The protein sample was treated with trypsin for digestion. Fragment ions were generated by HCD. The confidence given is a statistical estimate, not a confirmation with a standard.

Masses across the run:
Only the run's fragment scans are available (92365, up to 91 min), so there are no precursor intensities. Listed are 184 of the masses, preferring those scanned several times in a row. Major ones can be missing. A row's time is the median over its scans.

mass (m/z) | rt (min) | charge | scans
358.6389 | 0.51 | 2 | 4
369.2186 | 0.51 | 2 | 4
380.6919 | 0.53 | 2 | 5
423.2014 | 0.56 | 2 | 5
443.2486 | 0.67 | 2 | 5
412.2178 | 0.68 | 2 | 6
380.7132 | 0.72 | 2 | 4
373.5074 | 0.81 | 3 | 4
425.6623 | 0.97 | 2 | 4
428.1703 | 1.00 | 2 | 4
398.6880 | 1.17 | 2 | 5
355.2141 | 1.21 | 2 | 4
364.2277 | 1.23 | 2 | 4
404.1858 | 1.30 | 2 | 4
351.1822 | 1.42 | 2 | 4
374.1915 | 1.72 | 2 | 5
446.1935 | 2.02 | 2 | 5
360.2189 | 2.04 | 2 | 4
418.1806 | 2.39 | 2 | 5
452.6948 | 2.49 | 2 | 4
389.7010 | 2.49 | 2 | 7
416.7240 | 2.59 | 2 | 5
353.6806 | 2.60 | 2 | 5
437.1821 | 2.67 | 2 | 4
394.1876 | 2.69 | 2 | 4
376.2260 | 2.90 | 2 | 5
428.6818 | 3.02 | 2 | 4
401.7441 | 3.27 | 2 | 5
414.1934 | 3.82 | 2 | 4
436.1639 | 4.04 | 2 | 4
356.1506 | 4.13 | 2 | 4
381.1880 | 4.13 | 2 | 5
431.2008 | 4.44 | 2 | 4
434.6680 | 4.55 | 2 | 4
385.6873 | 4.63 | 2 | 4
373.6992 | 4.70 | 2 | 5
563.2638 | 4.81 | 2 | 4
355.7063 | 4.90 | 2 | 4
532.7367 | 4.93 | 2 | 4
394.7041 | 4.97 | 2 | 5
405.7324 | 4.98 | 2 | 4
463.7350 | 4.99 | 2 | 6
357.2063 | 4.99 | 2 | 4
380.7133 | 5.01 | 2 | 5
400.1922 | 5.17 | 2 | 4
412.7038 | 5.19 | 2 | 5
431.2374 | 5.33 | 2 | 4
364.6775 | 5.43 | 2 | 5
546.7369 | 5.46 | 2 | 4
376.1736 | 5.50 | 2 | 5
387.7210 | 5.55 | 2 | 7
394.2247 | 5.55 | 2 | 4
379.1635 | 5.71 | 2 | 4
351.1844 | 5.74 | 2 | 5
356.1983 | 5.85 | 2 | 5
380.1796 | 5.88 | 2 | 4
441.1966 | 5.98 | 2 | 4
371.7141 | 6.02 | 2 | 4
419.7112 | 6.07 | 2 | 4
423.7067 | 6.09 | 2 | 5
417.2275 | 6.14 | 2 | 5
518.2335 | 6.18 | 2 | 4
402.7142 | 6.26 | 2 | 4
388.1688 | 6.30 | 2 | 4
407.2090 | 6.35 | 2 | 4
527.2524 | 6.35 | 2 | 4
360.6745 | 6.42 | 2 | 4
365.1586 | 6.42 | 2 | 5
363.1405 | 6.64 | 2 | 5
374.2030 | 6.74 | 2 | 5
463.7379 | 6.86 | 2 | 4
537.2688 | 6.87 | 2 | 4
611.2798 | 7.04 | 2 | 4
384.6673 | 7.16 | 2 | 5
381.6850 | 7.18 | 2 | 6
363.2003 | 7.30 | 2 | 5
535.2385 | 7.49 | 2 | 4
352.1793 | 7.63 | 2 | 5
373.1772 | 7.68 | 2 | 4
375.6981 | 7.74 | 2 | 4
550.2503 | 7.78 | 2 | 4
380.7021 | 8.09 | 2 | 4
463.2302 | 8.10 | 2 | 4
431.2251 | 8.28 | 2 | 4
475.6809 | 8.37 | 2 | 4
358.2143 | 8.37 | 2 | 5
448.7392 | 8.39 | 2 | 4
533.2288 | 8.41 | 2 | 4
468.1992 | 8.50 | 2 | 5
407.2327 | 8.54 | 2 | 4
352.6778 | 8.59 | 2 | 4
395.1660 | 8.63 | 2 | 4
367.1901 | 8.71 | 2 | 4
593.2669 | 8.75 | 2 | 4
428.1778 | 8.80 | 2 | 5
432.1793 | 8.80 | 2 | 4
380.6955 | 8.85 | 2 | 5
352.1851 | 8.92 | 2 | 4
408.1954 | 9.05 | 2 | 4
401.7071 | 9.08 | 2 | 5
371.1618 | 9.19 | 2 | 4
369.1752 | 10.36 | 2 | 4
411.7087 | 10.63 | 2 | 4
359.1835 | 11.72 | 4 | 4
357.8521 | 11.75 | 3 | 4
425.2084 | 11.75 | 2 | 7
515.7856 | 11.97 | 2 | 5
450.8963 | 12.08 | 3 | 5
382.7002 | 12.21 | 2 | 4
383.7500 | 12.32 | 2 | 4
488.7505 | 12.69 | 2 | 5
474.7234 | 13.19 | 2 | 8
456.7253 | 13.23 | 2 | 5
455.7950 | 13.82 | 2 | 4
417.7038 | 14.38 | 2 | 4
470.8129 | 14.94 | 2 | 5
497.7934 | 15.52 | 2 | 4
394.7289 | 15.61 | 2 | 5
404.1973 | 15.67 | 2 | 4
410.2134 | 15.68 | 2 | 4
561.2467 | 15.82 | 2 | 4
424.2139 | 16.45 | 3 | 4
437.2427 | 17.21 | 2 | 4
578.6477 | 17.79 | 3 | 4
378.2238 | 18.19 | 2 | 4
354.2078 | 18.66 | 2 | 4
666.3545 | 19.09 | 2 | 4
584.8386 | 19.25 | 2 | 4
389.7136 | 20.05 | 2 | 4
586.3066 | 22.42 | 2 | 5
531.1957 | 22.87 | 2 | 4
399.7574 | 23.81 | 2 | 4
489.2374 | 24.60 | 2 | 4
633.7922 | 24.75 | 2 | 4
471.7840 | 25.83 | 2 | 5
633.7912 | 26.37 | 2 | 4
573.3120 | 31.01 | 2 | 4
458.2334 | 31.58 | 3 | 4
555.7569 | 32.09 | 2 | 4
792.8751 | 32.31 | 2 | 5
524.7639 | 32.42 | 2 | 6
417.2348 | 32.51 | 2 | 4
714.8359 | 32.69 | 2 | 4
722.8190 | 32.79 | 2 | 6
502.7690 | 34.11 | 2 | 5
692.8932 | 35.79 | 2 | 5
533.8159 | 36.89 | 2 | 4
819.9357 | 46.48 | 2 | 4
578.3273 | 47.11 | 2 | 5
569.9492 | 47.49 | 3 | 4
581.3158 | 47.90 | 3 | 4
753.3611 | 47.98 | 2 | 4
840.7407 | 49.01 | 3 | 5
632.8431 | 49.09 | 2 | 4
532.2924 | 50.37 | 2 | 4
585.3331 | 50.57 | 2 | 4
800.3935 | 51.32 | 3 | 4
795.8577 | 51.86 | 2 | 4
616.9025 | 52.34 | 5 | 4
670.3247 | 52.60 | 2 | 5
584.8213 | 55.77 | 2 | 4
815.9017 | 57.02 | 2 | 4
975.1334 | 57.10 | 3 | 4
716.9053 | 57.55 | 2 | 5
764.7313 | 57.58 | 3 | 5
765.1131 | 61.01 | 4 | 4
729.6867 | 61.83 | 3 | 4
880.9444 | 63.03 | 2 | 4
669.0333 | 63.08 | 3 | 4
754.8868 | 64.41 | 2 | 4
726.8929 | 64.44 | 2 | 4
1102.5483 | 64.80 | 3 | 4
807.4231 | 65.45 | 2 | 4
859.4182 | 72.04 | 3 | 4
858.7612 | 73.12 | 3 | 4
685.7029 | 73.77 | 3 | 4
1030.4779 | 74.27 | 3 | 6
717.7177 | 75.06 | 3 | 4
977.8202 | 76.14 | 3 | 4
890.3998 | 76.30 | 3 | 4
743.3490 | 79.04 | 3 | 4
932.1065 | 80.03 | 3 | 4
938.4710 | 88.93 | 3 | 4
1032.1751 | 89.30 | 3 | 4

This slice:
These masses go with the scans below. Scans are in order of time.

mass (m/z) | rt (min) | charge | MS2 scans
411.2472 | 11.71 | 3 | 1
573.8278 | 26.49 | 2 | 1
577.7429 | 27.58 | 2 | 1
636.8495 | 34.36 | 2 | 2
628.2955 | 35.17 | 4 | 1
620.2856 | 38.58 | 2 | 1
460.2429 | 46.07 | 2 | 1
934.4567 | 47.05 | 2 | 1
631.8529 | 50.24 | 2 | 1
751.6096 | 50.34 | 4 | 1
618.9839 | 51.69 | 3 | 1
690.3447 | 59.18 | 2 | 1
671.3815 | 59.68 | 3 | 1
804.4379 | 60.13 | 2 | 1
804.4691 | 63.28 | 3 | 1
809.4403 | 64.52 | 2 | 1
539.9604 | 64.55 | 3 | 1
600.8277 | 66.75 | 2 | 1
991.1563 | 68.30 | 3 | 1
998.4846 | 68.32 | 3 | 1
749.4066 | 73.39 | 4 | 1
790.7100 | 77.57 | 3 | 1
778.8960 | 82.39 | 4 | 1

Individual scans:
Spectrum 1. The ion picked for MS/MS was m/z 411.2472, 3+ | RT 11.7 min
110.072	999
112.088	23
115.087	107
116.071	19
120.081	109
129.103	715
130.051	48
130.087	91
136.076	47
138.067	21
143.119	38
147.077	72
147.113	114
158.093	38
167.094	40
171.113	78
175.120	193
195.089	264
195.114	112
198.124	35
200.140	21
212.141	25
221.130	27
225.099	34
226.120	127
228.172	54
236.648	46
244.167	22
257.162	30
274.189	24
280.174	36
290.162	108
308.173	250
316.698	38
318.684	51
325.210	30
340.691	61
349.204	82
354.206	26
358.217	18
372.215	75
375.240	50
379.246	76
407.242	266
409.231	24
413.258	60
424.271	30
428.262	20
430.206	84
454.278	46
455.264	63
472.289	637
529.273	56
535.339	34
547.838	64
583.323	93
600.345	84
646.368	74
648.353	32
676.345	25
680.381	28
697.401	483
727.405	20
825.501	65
Suggested sequence: HGLVKPQPTVR - secure, 99%
Assigned peaks: 110.07 is immonium H, 112.09 is immonium R-NH3, 143.12 is int GL-CO, 158.09 is y1-NH3, 167.09 is a2, 171.11 is int GL, 175.12 is y1, 195.09 is b2, 198.12 is int PQ-CO, 226.12 is int PQ, 228.17 is int VK, 236.65 is y4(2+), 257.16 is y2-NH3, 274.19 is y2, 290.16 is b3-H2O, 308.17 is b3, 316.70 is b6(2+), 340.69 is y6-NH3(2+), 349.20 is y6(2+), 372.22 is b7-NH3(2+), 375.24 is y3, 379.25 is a4, 407.24 is b4, 454.28 is y4-H2O, 455.26 is y4-NH3, 472.29 is y4, 535.34 is b5, 547.84 is y10(2+), 583.32 is y5-NH3, 600.35 is y5, 680.38 is y6-NH3, 697.40 is y6, 825.50 is y7

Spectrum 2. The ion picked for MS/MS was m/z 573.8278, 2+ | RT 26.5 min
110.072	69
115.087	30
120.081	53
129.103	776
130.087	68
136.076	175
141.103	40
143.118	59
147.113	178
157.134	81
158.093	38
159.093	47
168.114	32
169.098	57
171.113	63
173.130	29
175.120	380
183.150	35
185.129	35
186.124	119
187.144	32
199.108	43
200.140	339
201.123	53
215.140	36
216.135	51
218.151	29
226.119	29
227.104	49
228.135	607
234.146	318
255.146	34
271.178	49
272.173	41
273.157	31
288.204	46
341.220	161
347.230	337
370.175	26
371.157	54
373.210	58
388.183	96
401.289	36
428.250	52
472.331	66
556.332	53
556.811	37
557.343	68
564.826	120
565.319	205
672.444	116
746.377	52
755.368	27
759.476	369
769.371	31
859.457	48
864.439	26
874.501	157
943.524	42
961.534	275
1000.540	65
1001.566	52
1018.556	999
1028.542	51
Suggested sequence: KGSDSVTALLR - secure, 99%
Assigned peaks: 157.13 is int AL-CO, 158.09 is y1-NH3, 168.11 is b2-H2O, 169.10 is b2-NH3, 173.13 is int VT-CO, 175.12 is y1, 185.13 is int AL, 186.12 is b2, 201.12 is int VT, 255.15 is b3-H2O, 271.18 is y2-NH3, 273.16 is b3, 288.20 is y2, 370.18 is b4-H2O, 371.16 is b4-NH3, 388.18 is b4, 401.29 is y3, 472.33 is y4, 564.83 is p-H2O(2+), 565.32 is p-NH3(2+), 672.44 is y6, 746.38 is b8, 759.48 is y7, 859.46 is b9, 874.50 is y8, 943.52 is y9-H2O, 961.53 is y9, 1000.54 is y10-H2O, 1018.56 is y10

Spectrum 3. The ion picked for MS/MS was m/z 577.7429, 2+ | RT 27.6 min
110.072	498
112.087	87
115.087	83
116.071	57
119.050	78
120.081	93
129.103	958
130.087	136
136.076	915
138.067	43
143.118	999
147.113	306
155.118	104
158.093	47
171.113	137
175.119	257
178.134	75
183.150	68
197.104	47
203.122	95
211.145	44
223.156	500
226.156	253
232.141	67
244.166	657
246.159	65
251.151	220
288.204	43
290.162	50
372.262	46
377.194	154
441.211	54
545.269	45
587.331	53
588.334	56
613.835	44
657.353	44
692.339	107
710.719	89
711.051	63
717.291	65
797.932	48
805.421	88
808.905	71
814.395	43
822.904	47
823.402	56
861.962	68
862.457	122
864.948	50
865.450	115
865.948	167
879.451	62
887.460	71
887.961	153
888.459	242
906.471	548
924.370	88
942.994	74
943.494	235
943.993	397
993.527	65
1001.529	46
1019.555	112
Suggested sequence: VMFEDDGDAR - probable, 90%
Assigned peaks: 112.09 is immonium R-NH3, 120.08 is immonium F, 158.09 is y1-NH3, 175.12 is y1, 203.12 is a2, 246.16 is y2, 924.37 is y8

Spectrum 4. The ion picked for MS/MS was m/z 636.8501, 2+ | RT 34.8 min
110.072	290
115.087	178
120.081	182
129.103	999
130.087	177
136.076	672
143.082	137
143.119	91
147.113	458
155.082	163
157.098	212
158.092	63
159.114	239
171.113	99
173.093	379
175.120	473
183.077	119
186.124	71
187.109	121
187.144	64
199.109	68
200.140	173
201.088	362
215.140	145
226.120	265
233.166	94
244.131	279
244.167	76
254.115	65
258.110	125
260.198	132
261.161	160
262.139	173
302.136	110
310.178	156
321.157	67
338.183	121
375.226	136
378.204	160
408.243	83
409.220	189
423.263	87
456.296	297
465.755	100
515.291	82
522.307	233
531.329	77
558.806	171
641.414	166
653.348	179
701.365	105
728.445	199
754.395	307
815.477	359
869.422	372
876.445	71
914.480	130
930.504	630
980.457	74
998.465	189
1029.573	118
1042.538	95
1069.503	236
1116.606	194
Suggested sequence: GVSVDSSGKPALR - secure, 99%
Assigned peaks: 129.10 is a2, 157.10 is b2, 158.09 is y1-NH3, 175.12 is y1, 226.12 is b3-H2O, 244.13 is b3, 302.14 is int SVD, 408.24 is y8(2+), 456.30 is y4, 465.76 is y9(2+), 515.29 is y10(2+), 558.81 is y11(2+), 641.41 is y6, 728.45 is y7, 815.48 is y8, 930.50 is y9, 1029.57 is y10, 1116.61 is y11

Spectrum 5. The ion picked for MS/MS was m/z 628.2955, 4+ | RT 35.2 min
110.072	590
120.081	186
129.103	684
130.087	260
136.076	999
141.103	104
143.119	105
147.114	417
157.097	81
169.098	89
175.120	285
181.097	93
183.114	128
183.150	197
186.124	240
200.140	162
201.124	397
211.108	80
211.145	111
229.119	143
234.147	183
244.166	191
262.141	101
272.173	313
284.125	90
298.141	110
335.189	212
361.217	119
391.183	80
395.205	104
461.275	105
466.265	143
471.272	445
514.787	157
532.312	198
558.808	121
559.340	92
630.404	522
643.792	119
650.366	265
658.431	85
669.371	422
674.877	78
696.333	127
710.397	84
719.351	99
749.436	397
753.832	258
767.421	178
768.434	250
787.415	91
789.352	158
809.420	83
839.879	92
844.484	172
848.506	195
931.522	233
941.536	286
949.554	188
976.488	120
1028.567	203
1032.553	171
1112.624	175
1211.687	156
Suggested sequence: VPNHAAELTAGYYNLDDRDGYR - probable, 90%
Assigned peaks: 110.07 is immonium H, 136.08 is immonium Y, 175.12 is y1, 391.18 is y6(2+), 395.21 is y3, 643.79 is y10(2+), 719.35 is b7, 753.83 is y12(2+), 789.35 is y13(2+), 839.88 is y14(2+)

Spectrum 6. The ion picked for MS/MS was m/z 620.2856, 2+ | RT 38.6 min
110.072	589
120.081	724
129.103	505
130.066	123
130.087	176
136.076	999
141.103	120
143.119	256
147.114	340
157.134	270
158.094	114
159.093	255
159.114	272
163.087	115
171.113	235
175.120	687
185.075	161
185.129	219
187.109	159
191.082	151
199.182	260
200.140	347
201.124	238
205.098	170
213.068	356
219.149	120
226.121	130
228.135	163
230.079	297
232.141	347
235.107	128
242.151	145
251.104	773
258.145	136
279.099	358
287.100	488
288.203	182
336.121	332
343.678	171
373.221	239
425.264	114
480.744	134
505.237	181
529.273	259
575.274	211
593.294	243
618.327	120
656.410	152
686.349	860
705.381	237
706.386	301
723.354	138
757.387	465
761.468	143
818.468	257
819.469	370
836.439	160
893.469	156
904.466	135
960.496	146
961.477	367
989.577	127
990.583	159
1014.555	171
Suggested sequence: DYGFAPTDTPR - secure, 99%
Assigned peaks: 120.08 is immonium F, 136.08 is immonium Y, 158.09 is y1-NH3, 175.12 is y1, 251.10 is a2, 279.10 is b2, 336.12 is b3, 343.68 is y6(2+), 373.22 is y3, 686.35 is y6, 757.39 is y7, 961.48 is y9

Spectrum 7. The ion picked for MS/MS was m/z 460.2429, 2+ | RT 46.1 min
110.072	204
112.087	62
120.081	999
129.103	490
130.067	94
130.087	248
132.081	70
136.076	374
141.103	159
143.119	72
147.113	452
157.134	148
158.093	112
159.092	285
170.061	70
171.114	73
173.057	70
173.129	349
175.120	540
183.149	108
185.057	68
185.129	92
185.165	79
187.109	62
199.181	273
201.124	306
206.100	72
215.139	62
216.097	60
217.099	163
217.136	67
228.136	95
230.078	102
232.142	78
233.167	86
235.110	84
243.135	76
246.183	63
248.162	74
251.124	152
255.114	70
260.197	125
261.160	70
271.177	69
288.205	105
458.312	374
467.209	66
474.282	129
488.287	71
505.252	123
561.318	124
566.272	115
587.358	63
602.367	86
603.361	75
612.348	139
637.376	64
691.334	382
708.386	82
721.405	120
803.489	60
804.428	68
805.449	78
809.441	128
Suggested sequence: NPFSWIR - secure, 99%
Assigned peaks: 112.09 is immonium R-NH3, 120.08 is immonium F, 158.09 is y1-NH3, 159.09 is immonium W, 175.12 is y1, 271.18 is y2-NH3, 288.21 is y2, 474.28 is y3, 561.32 is y4, 708.39 is y5

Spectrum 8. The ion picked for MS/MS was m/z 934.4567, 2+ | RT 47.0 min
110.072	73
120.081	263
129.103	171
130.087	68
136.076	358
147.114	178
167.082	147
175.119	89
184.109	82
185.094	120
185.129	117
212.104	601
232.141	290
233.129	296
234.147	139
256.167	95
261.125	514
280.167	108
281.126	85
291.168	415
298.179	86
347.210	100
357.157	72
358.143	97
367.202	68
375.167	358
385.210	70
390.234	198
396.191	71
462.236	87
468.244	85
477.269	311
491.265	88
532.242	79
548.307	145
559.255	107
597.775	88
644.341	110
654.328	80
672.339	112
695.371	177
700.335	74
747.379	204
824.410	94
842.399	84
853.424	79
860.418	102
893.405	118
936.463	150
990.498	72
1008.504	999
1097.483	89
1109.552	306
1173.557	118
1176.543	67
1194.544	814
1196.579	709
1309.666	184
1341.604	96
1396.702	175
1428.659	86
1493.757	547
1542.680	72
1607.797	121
Suggested sequence: YPNPSLSTPSEFASVGSK - secure, 99%
Assigned peaks: 120.08 is immonium F, 129.10 is y1-H2O, 130.09 is y1-NH3, 136.08 is immonium Y, 147.11 is y1, 167.08 is int PS-H2O, 184.11 is int PN-CO, 185.09 is int PS, 212.10 is int PN, 233.13 is a2, 234.15 is y2, 261.13 is b2, 280.17 is int PSL-H2O, 291.17 is y3, 298.18 is int PSL, 357.16 is b3-H2O, 358.14 is b3-NH3, 375.17 is b3, 385.21 is int PSLS, 390.23 is y4, 396.19 is int PNPS, 477.27 is y5, 532.24 is int PSEFA, 548.31 is y6, 559.26 is b5, 644.34 is a6, 654.33 is b6-H2O, 672.34 is b6, 695.37 is y7, 747.38 is y15(2+), 860.42 is b8, 990.50 is y10-H2O, 1008.50 is y10, 1109.55 is y11, 1173.56 is b11, 1196.58 is y12, 1309.67 is y13, 1396.70 is y14, 1493.76 is y15, 1607.80 is y16

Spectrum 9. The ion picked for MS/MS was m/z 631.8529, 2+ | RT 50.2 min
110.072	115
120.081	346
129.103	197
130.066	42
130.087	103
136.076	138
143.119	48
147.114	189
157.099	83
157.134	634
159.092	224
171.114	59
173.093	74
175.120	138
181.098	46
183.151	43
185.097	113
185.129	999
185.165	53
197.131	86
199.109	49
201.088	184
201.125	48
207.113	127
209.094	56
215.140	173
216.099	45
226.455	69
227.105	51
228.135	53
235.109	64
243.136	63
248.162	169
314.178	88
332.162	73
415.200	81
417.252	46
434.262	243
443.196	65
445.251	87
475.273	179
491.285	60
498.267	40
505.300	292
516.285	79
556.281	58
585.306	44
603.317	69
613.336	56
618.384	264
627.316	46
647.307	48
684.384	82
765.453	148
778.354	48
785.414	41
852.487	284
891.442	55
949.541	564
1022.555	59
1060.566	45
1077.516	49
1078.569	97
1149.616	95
Suggested sequence: IAEPSFLASVTK - secure, 99%
Assigned peaks: 120.08 is immonium F, 129.10 is y1-H2O, 130.09 is y1-NH3, 147.11 is y1, 157.13 is a2, 173.09 is int AE-CO, 185.13 is b2, 199.11 is int EP-CO, 201.09 is int AE, 201.13 is int VT, 207.11 is int SF-CO, 209.09 is int EP-H2O, 227.11 is int EP, 235.11 is int SF, 248.16 is y2, 332.16 is int PSF, 434.26 is y4, 475.27 is y9(2+), 505.30 is y5, 516.29 is int PSFLA, 603.32 is int PSFLAS, 618.38 is y6, 627.32 is b6-H2O, 765.45 is y7, 852.49 is y8, 949.54 is y9, 1060.57 is y10-H2O, 1149.62 is y11

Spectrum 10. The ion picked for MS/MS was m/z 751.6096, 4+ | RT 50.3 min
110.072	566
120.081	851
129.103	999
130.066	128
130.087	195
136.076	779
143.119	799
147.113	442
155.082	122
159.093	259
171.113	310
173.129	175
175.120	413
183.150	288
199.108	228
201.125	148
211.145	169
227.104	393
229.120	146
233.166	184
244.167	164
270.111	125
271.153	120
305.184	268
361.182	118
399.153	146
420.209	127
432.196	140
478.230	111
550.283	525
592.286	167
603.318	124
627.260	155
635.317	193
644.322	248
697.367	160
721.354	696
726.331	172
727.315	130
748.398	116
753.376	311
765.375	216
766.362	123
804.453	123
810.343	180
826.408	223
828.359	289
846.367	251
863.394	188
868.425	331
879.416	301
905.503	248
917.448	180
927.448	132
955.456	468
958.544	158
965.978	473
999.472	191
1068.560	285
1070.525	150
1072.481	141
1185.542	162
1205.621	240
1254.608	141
Suggested sequence: EGEKWDTPEPGDEVEVHYTGTLLDGTK isolated at M+1 - probable, 90%
Assigned peaks: 110.07 is immonium H, 129.10 is y1-H2O, 130.09 is y1-NH3, 136.08 is immonium Y, 147.11 is y1, 159.09 is immonium W, 270.11 is int PGD, 305.18 is y3, 399.15 is int EPGD, 420.21 is y4, 603.32 is y11(2+), 644.32 is y18(3+), 727.32 is b6-H2O, 753.38 is y21(3+), 804.45 is y8, 828.36 is b7-H2O, 846.37 is b7, 905.50 is y9, 917.45 is y17(2+), 965.98 is y18(2+), 1068.56 is y10, 1070.53 is y20-NH3(2+), 1072.48 is b9, 1205.62 is y11

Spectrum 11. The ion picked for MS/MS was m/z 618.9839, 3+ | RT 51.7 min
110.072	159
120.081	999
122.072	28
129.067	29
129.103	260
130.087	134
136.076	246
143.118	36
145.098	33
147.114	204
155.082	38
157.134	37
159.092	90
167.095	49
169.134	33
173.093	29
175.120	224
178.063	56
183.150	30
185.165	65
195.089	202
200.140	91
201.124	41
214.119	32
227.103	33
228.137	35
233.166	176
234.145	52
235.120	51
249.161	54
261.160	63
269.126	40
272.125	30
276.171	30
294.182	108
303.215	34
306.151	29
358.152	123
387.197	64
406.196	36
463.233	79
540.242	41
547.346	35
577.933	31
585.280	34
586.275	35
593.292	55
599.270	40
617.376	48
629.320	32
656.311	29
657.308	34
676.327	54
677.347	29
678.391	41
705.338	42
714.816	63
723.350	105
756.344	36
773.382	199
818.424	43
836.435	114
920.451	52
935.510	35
Suggested sequence: HPEVPYIVFPGNVGDSK - secure, 99%
Assigned peaks: 110.07 is immonium H, 120.08 is immonium F, 129.10 is y1-H2O, 130.09 is y1-NH3, 136.08 is immonium Y, 147.11 is y1, 155.08 is int PG, 195.09 is y4-NH3(2+), 214.12 is int NV, 227.10 is int PE, 234.15 is y2, 235.12 is b2, 269.13 is int PGN, 272.13 is int VGD, 387.20 is y8(2+), 406.20 is y4, 463.23 is b4, 540.24 is int PGNVGD, 676.33 is y7, 705.34 is b6-H2O, 723.35 is b6, 773.38 is y8, 818.42 is b7-H2O, 836.44 is b7, 920.45 is y9, 935.51 is b8

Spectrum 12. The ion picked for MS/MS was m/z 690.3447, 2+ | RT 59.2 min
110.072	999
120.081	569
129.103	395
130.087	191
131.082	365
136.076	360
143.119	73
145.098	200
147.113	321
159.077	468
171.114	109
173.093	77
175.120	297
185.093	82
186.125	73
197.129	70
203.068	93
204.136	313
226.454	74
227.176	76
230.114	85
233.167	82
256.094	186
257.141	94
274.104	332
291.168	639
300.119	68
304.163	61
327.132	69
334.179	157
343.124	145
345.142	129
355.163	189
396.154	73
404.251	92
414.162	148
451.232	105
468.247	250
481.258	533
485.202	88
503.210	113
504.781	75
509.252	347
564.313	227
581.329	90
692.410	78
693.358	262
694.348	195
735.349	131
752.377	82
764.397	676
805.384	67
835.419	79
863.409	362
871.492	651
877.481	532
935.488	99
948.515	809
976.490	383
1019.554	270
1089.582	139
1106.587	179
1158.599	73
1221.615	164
Suggested sequence: SADSAALAELFER - secure, 99%
Assigned peaks: 120.08 is immonium F, 131.08 is a2, 159.08 is b2, 175.12 is y1, 203.07 is int DS, 230.11 is int SAA, 256.09 is b3-H2O, 274.10 is b3, 304.16 is y2, 343.12 is b4-H2O, 345.14 is int ADSA, 414.16 is b5-H2O, 451.23 is y3, 485.20 is b6-H2O, 503.21 is b6, 564.31 is y4, 693.36 is y5, 764.40 is y6, 877.48 is y7, 948.52 is y8, 1019.55 is y9, 1106.59 is y10, 1221.62 is y11

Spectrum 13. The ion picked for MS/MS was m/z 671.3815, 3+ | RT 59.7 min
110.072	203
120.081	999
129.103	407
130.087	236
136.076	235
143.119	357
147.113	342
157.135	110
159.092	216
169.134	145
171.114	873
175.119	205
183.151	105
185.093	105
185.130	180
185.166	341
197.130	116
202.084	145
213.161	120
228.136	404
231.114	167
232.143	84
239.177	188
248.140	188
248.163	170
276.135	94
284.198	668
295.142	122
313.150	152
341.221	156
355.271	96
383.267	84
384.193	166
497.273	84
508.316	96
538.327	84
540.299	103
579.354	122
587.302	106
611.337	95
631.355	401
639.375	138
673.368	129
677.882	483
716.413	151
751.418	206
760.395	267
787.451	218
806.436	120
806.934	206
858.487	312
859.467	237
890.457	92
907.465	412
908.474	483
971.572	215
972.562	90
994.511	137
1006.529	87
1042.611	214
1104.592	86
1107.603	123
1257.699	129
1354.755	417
Suggested sequence: VALVQFPSQALAAHAFITK - secure, 99%
Assigned peaks: 110.07 is immonium H, 120.08 is immonium F, 129.10 is y1-H2O, 130.09 is y1-NH3, 143.12 is a2, 147.11 is y1, 157.14 is int AL-CO, 171.11 is b2, 185.09 is int PS, 185.13 is int AL, 185.17 is int LV-CO, 213.16 is int LV, 228.14 is int VQ, 248.14 is int QF-CO, 248.16 is y2, 276.14 is int QF, 284.20 is b3, 295.14 is int PSQ-H2O, 313.15 is int PSQ, 341.22 is int LVQ, 355.27 is a4, 383.27 is b4, 497.27 is int PSQAL, 508.32 is y4, 579.35 is y5, 677.88 is y13(2+), 716.41 is y6, 751.42 is y14(2+), 787.45 is y7, 806.44 is y15-H2O(2+), 806.93 is y15-NH3(2+), 858.49 is y8, 971.57 is y9, 1042.61 is y10, 1257.70 is y12, 1354.76 is y13
Probable second peptide in the scan: VPVLETPDGPVFESNAIAR [z=3] - 175.12 is y1, 197.13 is b2, 538.33 is b5, 631.36 is y6, 639.38 is b6, 760.40 is y7, 907.47 is y8, 908.47 is b9, 1104.59 is b11

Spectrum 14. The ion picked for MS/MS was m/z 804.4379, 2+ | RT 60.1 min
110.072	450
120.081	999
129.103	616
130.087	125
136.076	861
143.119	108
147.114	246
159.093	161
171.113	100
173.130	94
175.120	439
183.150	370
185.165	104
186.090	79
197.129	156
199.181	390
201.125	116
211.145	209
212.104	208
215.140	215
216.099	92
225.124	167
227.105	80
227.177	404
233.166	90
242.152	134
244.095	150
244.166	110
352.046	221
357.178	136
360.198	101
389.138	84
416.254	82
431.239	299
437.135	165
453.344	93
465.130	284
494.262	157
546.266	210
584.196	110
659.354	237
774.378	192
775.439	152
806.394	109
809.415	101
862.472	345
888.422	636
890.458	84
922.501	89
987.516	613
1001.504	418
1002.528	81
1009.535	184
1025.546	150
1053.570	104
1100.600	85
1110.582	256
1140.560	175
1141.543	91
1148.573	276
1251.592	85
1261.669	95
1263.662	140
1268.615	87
Suggested sequence: LLIQDYPYAVDGLK - probable, 90%
Assigned peaks: 129.10 is y1-H2O, 130.09 is y1-NH3, 136.08 is immonium Y, 147.11 is y1, 199.18 is a2, 227.18 is b2, 357.18 is int IQD, 862.47 is y8, 1025.55 is y9, 1140.56 is y10, 1251.59 is y11-NH3, 1268.62 is y11

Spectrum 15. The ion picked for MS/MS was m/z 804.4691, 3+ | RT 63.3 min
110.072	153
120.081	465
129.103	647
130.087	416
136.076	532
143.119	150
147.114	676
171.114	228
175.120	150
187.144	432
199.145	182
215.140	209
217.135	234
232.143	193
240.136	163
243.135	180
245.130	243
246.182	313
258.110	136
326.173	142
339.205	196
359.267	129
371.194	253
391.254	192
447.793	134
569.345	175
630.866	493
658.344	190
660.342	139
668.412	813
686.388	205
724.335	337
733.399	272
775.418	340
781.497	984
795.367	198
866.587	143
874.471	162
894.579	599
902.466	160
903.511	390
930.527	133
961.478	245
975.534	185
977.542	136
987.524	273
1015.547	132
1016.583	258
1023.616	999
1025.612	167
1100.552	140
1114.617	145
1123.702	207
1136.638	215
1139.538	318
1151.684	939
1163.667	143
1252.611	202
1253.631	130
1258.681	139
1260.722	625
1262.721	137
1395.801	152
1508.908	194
Suggested sequence: RLGELVLLEQPFIKDDSVLVK - secure, 99%
Assigned peaks: 120.08 is immonium F, 129.10 is y1-H2O, 130.09 is y1-NH3, 143.12 is int LG-CO, 147.11 is y1, 171.11 is int LG, 215.14 is int EL-CO, 217.14 is int PF-CO, 243.14 is int EL, 245.13 is int PF, 246.18 is y2, 258.11 is int EQ, 359.27 is y3, 371.19 is int LEQ, 391.25 is b7(2+), 447.79 is b8(2+), 569.35 is b5, 630.87 is y11(2+), 668.41 is b6, 686.39 is y12-NH3(2+), 775.42 is y7, 781.50 is b7, 866.59 is a8, 894.58 is b8, 903.51 is y8, 977.54 is b17(2+), 1023.62 is b9, 1151.68 is b10, 1163.67 is y10, 1260.72 is y11, 1395.80 is b12, 1508.91 is b13

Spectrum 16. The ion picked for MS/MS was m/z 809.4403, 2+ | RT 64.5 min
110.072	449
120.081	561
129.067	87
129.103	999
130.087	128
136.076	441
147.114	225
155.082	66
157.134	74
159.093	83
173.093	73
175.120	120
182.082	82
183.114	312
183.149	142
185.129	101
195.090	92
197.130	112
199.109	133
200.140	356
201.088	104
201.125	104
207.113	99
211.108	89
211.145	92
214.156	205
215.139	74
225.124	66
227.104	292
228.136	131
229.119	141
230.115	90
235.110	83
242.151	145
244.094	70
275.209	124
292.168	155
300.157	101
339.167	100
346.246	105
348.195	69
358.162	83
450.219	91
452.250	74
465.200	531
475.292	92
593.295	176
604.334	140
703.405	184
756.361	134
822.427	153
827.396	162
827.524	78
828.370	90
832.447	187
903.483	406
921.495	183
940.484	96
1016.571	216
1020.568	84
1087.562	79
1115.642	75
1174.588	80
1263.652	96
Suggested sequence: QLIDQVVSTALSESK - secure, 99%
Assigned peaks: 129.10 is y1-H2O, 130.09 is y1-NH3, 147.11 is y1, 214.16 is a2, 225.12 is b2-NH3, 242.15 is b2, 450.22 is y4, 452.25 is b4-H2O, 822.43 is y8, 903.48 is y9-H2O, 921.50 is y9, 1020.57 is y10, 1263.65 is y12

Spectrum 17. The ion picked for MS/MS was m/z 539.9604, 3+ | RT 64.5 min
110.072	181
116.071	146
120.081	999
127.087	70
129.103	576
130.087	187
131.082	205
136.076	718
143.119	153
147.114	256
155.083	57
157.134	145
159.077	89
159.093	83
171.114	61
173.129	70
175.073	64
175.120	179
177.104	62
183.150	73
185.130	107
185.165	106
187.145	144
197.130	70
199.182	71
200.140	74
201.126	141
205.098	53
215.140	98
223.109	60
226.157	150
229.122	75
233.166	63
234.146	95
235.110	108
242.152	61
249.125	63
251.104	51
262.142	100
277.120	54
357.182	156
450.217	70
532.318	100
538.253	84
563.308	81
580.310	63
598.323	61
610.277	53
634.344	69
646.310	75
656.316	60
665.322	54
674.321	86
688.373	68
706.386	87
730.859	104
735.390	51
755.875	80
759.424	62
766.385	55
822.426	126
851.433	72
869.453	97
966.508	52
The same neutral mass as scan 16, in a different charge state and at about the same time. Shared peaks include scan 16's b2, y1, y4 and y8.
Suggested sequence: QLIDQVVSTALSESK - probable, 90%
Assigned peaks: 129.10 is y1-H2O, 130.09 is y1-NH3, 147.11 is y1, 234.15 is y2, 242.15 is b2, 450.22 is y4, 563.31 is y5, 580.31 is b5-H2O, 598.32 is b5, 634.34 is y6, 735.39 is y7, 822.43 is y8

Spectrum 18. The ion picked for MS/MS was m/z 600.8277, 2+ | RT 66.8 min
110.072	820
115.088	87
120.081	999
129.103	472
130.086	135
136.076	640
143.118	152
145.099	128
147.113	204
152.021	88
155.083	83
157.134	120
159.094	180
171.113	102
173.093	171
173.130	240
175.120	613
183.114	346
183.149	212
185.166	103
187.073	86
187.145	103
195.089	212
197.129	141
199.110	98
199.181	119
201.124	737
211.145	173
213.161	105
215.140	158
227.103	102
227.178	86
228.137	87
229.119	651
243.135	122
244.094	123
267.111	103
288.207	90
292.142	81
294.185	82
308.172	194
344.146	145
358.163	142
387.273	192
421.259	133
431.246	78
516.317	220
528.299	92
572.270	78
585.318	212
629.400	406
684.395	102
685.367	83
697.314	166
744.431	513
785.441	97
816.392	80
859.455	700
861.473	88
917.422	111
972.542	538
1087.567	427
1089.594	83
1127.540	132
Suggested sequence: LDLDDLEVLR - secure, 99%
Assigned peaks: 175.12 is y1, 201.12 is a2, 229.12 is b2, 288.21 is y2, 344.15 is int DLD, 358.16 is int DLE, 387.27 is y3, 516.32 is y4, 629.40 is y5, 744.43 is y6, 859.46 is y7, 972.54 is y8, 1087.57 is y9

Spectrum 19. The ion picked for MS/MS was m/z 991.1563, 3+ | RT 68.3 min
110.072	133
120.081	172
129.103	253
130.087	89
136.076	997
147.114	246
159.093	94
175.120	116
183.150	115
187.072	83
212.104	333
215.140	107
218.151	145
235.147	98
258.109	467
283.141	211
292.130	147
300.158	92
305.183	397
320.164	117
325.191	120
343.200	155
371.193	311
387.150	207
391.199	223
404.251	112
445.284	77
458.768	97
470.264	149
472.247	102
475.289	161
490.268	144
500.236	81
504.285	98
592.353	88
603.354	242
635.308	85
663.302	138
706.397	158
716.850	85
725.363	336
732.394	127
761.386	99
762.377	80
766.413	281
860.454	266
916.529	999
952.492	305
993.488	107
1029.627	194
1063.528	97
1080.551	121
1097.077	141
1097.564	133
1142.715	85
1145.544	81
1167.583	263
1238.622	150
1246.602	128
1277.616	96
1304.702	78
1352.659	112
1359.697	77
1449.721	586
Suggested sequence: VYGAVLEQPSSDLYPNASQWYQAVSAK - secure, 99%
Assigned peaks: 129.10 is y1-H2O, 130.09 is y1-NH3, 136.08 is immonium Y, 147.11 is y1, 159.09 is immonium W, 212.10 is int PN, 218.15 is y2, 235.15 is a2, 258.11 is int EQ, 283.14 is int PNA, 292.13 is int YQ, 305.18 is y3, 320.16 is b3, 371.19 is int LEQ, 387.15 is int PSSD, 391.20 is b4, 404.25 is y4, 470.26 is int VLEQ, 475.29 is y5, 490.27 is b5, 500.24 is int PSSDL, 603.35 is b6, 663.30 is int PSSDLY, 716.85 is y13-NH3(2+), 725.36 is y13(2+), 732.39 is b7, 766.41 is y7, 860.45 is b8, 952.49 is y8, 1063.53 is y9-NH3, 1080.55 is y9, 1167.58 is y10, 1238.62 is y11, 1246.60 is b12, 1352.66 is y12, 1359.70 is b13, 1449.72 is y13

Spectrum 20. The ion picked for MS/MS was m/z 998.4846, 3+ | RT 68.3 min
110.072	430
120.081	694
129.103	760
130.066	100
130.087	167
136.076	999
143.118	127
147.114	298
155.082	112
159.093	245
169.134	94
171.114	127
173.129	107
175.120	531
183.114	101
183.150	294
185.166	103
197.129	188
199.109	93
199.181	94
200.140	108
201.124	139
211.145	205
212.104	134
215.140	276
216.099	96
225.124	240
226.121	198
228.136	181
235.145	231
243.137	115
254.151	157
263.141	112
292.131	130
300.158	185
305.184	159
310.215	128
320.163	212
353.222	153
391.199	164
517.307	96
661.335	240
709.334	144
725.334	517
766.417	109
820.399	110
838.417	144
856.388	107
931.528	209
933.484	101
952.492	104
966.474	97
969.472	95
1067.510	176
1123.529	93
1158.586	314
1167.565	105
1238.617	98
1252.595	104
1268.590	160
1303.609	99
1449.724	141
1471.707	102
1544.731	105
Against scan 19, the neutral mass is about 21.98 Da heavier. Recurring here: that scan's b3, b4, y1, y3, y7, y8, y11 and y13. Shifted by that mass: that scan's b12 to 1268.59.
Suggested sequence: VYGAVLEQPSSDLYPNASQWYQAVSAK plus a sodium ion in place of a proton (+21.982 Da), site not determined - probable, 90%
Assigned peaks: 129.10 is y1-H2O, 130.09 is y1-NH3, 136.08 is immonium Y, 147.11 is y1, 159.09 is immonium W, 200.14 is y2-H2O, 201.12 is y2-NH3, 228.14 is int GAV, 235.15 is a2, 263.14 is b2, 292.13 is int YGA, 305.18 is y3, 320.16 is b3, 391.20 is b4, 766.42 is y7, 952.49 is y8, 1067.51 is y19(2+), 1238.62 is y11, 1252.60 is y22(2+), 1268.59 is b12, 1449.72 is y13, 1544.73 is b14

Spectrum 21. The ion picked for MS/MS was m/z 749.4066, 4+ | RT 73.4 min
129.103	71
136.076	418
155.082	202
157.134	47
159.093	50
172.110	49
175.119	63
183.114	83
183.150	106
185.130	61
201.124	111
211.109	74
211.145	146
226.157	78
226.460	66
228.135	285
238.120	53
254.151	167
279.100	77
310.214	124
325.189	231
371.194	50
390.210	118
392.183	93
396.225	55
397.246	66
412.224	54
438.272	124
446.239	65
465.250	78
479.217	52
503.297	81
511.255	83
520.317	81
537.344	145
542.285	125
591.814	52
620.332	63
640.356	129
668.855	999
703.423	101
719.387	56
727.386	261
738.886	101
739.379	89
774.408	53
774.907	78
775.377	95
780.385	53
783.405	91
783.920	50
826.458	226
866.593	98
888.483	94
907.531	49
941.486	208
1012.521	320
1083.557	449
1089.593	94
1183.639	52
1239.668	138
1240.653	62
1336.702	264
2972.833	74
Suggested sequence: LNPLVSTLSLYDIAGTPGVAADVSHINTR - probable, 90%
Assigned peaks: 136.08 is immonium Y, 155.08 is int PG, 157.13 is int IA-CO, 175.12 is y1, 183.11 is int LS-H2O, 183.15 is int PL-CO, 185.13 is int IA, 201.12 is int LS, 211.11 is b2-NH3, 211.15 is int PL, 228.14 is b2, 254.15 is int PGV, 279.10 is int YD, 310.21 is int PLV, 325.19 is b3, 390.21 is y3, 392.18 is int LYD, 396.23 is int PGVAA, 397.25 is int PLVS, 438.27 is b4, 446.24 is y13(3+), 479.22 is int SLYD, 503.30 is y4, 511.26 is int PGVAAD, 520.32 is b5-NH3, 537.34 is b5, 542.29 is y10(2+), 591.81 is y11(2+), 620.33 is y12(2+), 640.36 is y5, 668.86 is y13(2+), 719.39 is y14(2+), 727.39 is y6, 738.89 is y15-H2O(2+), 739.38 is y15-NH3(2+), 774.41 is y16-H2O(2+), 774.91 is y16-H2O(2+) iso1, 783.41 is y16(2+), 826.46 is y7, 907.53 is b9-H2O, 941.49 is y8, 1012.52 is y9, 1083.56 is y10, 1336.70 is y13

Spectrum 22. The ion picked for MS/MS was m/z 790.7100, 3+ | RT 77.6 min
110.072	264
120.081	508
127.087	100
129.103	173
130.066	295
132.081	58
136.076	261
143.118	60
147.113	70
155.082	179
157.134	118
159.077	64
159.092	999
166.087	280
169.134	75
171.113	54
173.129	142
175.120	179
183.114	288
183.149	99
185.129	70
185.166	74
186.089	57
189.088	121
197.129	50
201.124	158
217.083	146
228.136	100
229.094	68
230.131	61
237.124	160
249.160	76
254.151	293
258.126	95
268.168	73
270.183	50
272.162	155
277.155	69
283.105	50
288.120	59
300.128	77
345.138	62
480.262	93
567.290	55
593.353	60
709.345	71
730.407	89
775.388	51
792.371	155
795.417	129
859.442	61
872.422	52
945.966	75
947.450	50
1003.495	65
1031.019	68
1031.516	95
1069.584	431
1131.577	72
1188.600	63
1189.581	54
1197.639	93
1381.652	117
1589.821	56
Suggested sequence: GPIENLYDHINDPVANNAWAF - favoured, 80% / something unlisted - outside chance, 20%
Assigned peaks: 110.07 is immonium H, 120.08 is immonium F, 127.09 is a2, 136.08 is immonium Y, 155.08 is b2, 159.09 is immonium W, 166.09 is y1, 237.12 is y2, 268.17 is b3, 567.29 is int PVANNA, 792.37 is y14(2+), 1381.65 is b12

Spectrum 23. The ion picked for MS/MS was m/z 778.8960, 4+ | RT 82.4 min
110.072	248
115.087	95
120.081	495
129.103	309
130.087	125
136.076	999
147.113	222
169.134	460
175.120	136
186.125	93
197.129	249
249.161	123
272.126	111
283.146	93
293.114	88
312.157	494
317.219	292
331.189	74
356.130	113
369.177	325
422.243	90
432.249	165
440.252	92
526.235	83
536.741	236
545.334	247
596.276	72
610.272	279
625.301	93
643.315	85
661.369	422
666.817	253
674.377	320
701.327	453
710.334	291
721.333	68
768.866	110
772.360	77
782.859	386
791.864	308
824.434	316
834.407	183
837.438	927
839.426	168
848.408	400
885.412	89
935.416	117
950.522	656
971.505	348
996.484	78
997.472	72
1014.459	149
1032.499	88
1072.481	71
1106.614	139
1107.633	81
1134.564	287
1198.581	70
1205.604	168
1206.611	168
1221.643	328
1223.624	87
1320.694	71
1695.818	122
Suggested sequence: AAGKDDDVYHFISYIPVDGVLYELDGLK - secure, 99%
Assigned peaks: 110.07 is immonium H, 115.09 is a2, 120.08 is immonium F, 129.10 is y1-H2O, 130.09 is y1-NH3, 136.08 is immonium Y, 147.11 is y1, 169.13 is int PV-CO, 186.13 is int GK, 197.13 is int PV, 272.13 is int VDG, 293.11 is int YE, 312.16 is int PVD, 317.22 is y3, 369.18 is int PVDG, 432.25 is y4, 536.74 is b10(2+), 545.33 is y5, 610.27 is b11(2+), 666.82 is b12(2+), 674.38 is y6, 701.33 is b13-H2O(2+), 710.33 is b13(2+), 772.36 is b8, 782.86 is b14-H2O(2+), 791.86 is b14(2+), 837.44 is y7, 848.41 is b15(2+), 935.42 is b9, 950.52 is y8, 1032.50 is b19(2+), 1072.48 is b10, 1106.61 is y10, 1221.64 is y11, 1320.69 is y12, 1695.82 is b15
Probable second peptide in the scan: EPM(+15.99)IGVNQELAYFYPELFR [z=3] - 175.12 is y1, 643.32 is b6, 661.37 is y5, 824.43 is y6, 885.41 is b8, 971.51 is y7, 1014.46 is b9, 1134.56 is y8, 1198.58 is b11, 1205.60 is y9

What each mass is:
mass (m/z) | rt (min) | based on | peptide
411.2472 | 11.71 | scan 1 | HGLVKPQPTVR
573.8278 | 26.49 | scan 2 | KGSDSVTALLR
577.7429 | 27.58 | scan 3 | VMFEDDGDAR
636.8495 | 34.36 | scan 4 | GVSVDSSGKPALR
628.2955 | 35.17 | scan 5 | VPNHAAELTAGYYNLDDRDGYR
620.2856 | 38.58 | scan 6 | DYGFAPTDTPR
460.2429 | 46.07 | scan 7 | NPFSWIR
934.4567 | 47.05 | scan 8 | YPNPSLSTPSEFASVGSK
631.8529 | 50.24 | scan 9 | IAEPSFLASVTK
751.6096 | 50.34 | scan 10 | EGEKWDTPEPGDEVEVHYTGTLLDGTK isolated at M+1
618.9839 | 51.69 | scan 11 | HPEVPYIVFPGNVGDSK
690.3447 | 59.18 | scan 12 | SADSAALAELFER
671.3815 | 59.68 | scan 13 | VALVQFPSQALAAHAFITK
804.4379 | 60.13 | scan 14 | LLIQDYPYAVDGLK
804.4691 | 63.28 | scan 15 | RLGELVLLEQPFIKDDSVLVK
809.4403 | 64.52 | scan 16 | QLIDQVVSTALSESK
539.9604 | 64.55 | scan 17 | QLIDQVVSTALSESK
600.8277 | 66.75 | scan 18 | LDLDDLEVLR
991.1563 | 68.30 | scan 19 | VYGAVLEQPSSDLYPNASQWYQAVSAK
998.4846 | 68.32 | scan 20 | VYGAVLEQPSSDLYPNASQWYQAVSAK plus a sodium ion in place of a proton (+21.982 Da), site not determined
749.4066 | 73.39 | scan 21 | LNPLVSTLSLYDIAGTPGVAADVSHINTR
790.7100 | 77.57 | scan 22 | GPIENLYDHINDPVANNAWAF (uncertain)
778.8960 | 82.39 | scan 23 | AAGKDDDVYHFISYIPVDGVLYELDGLK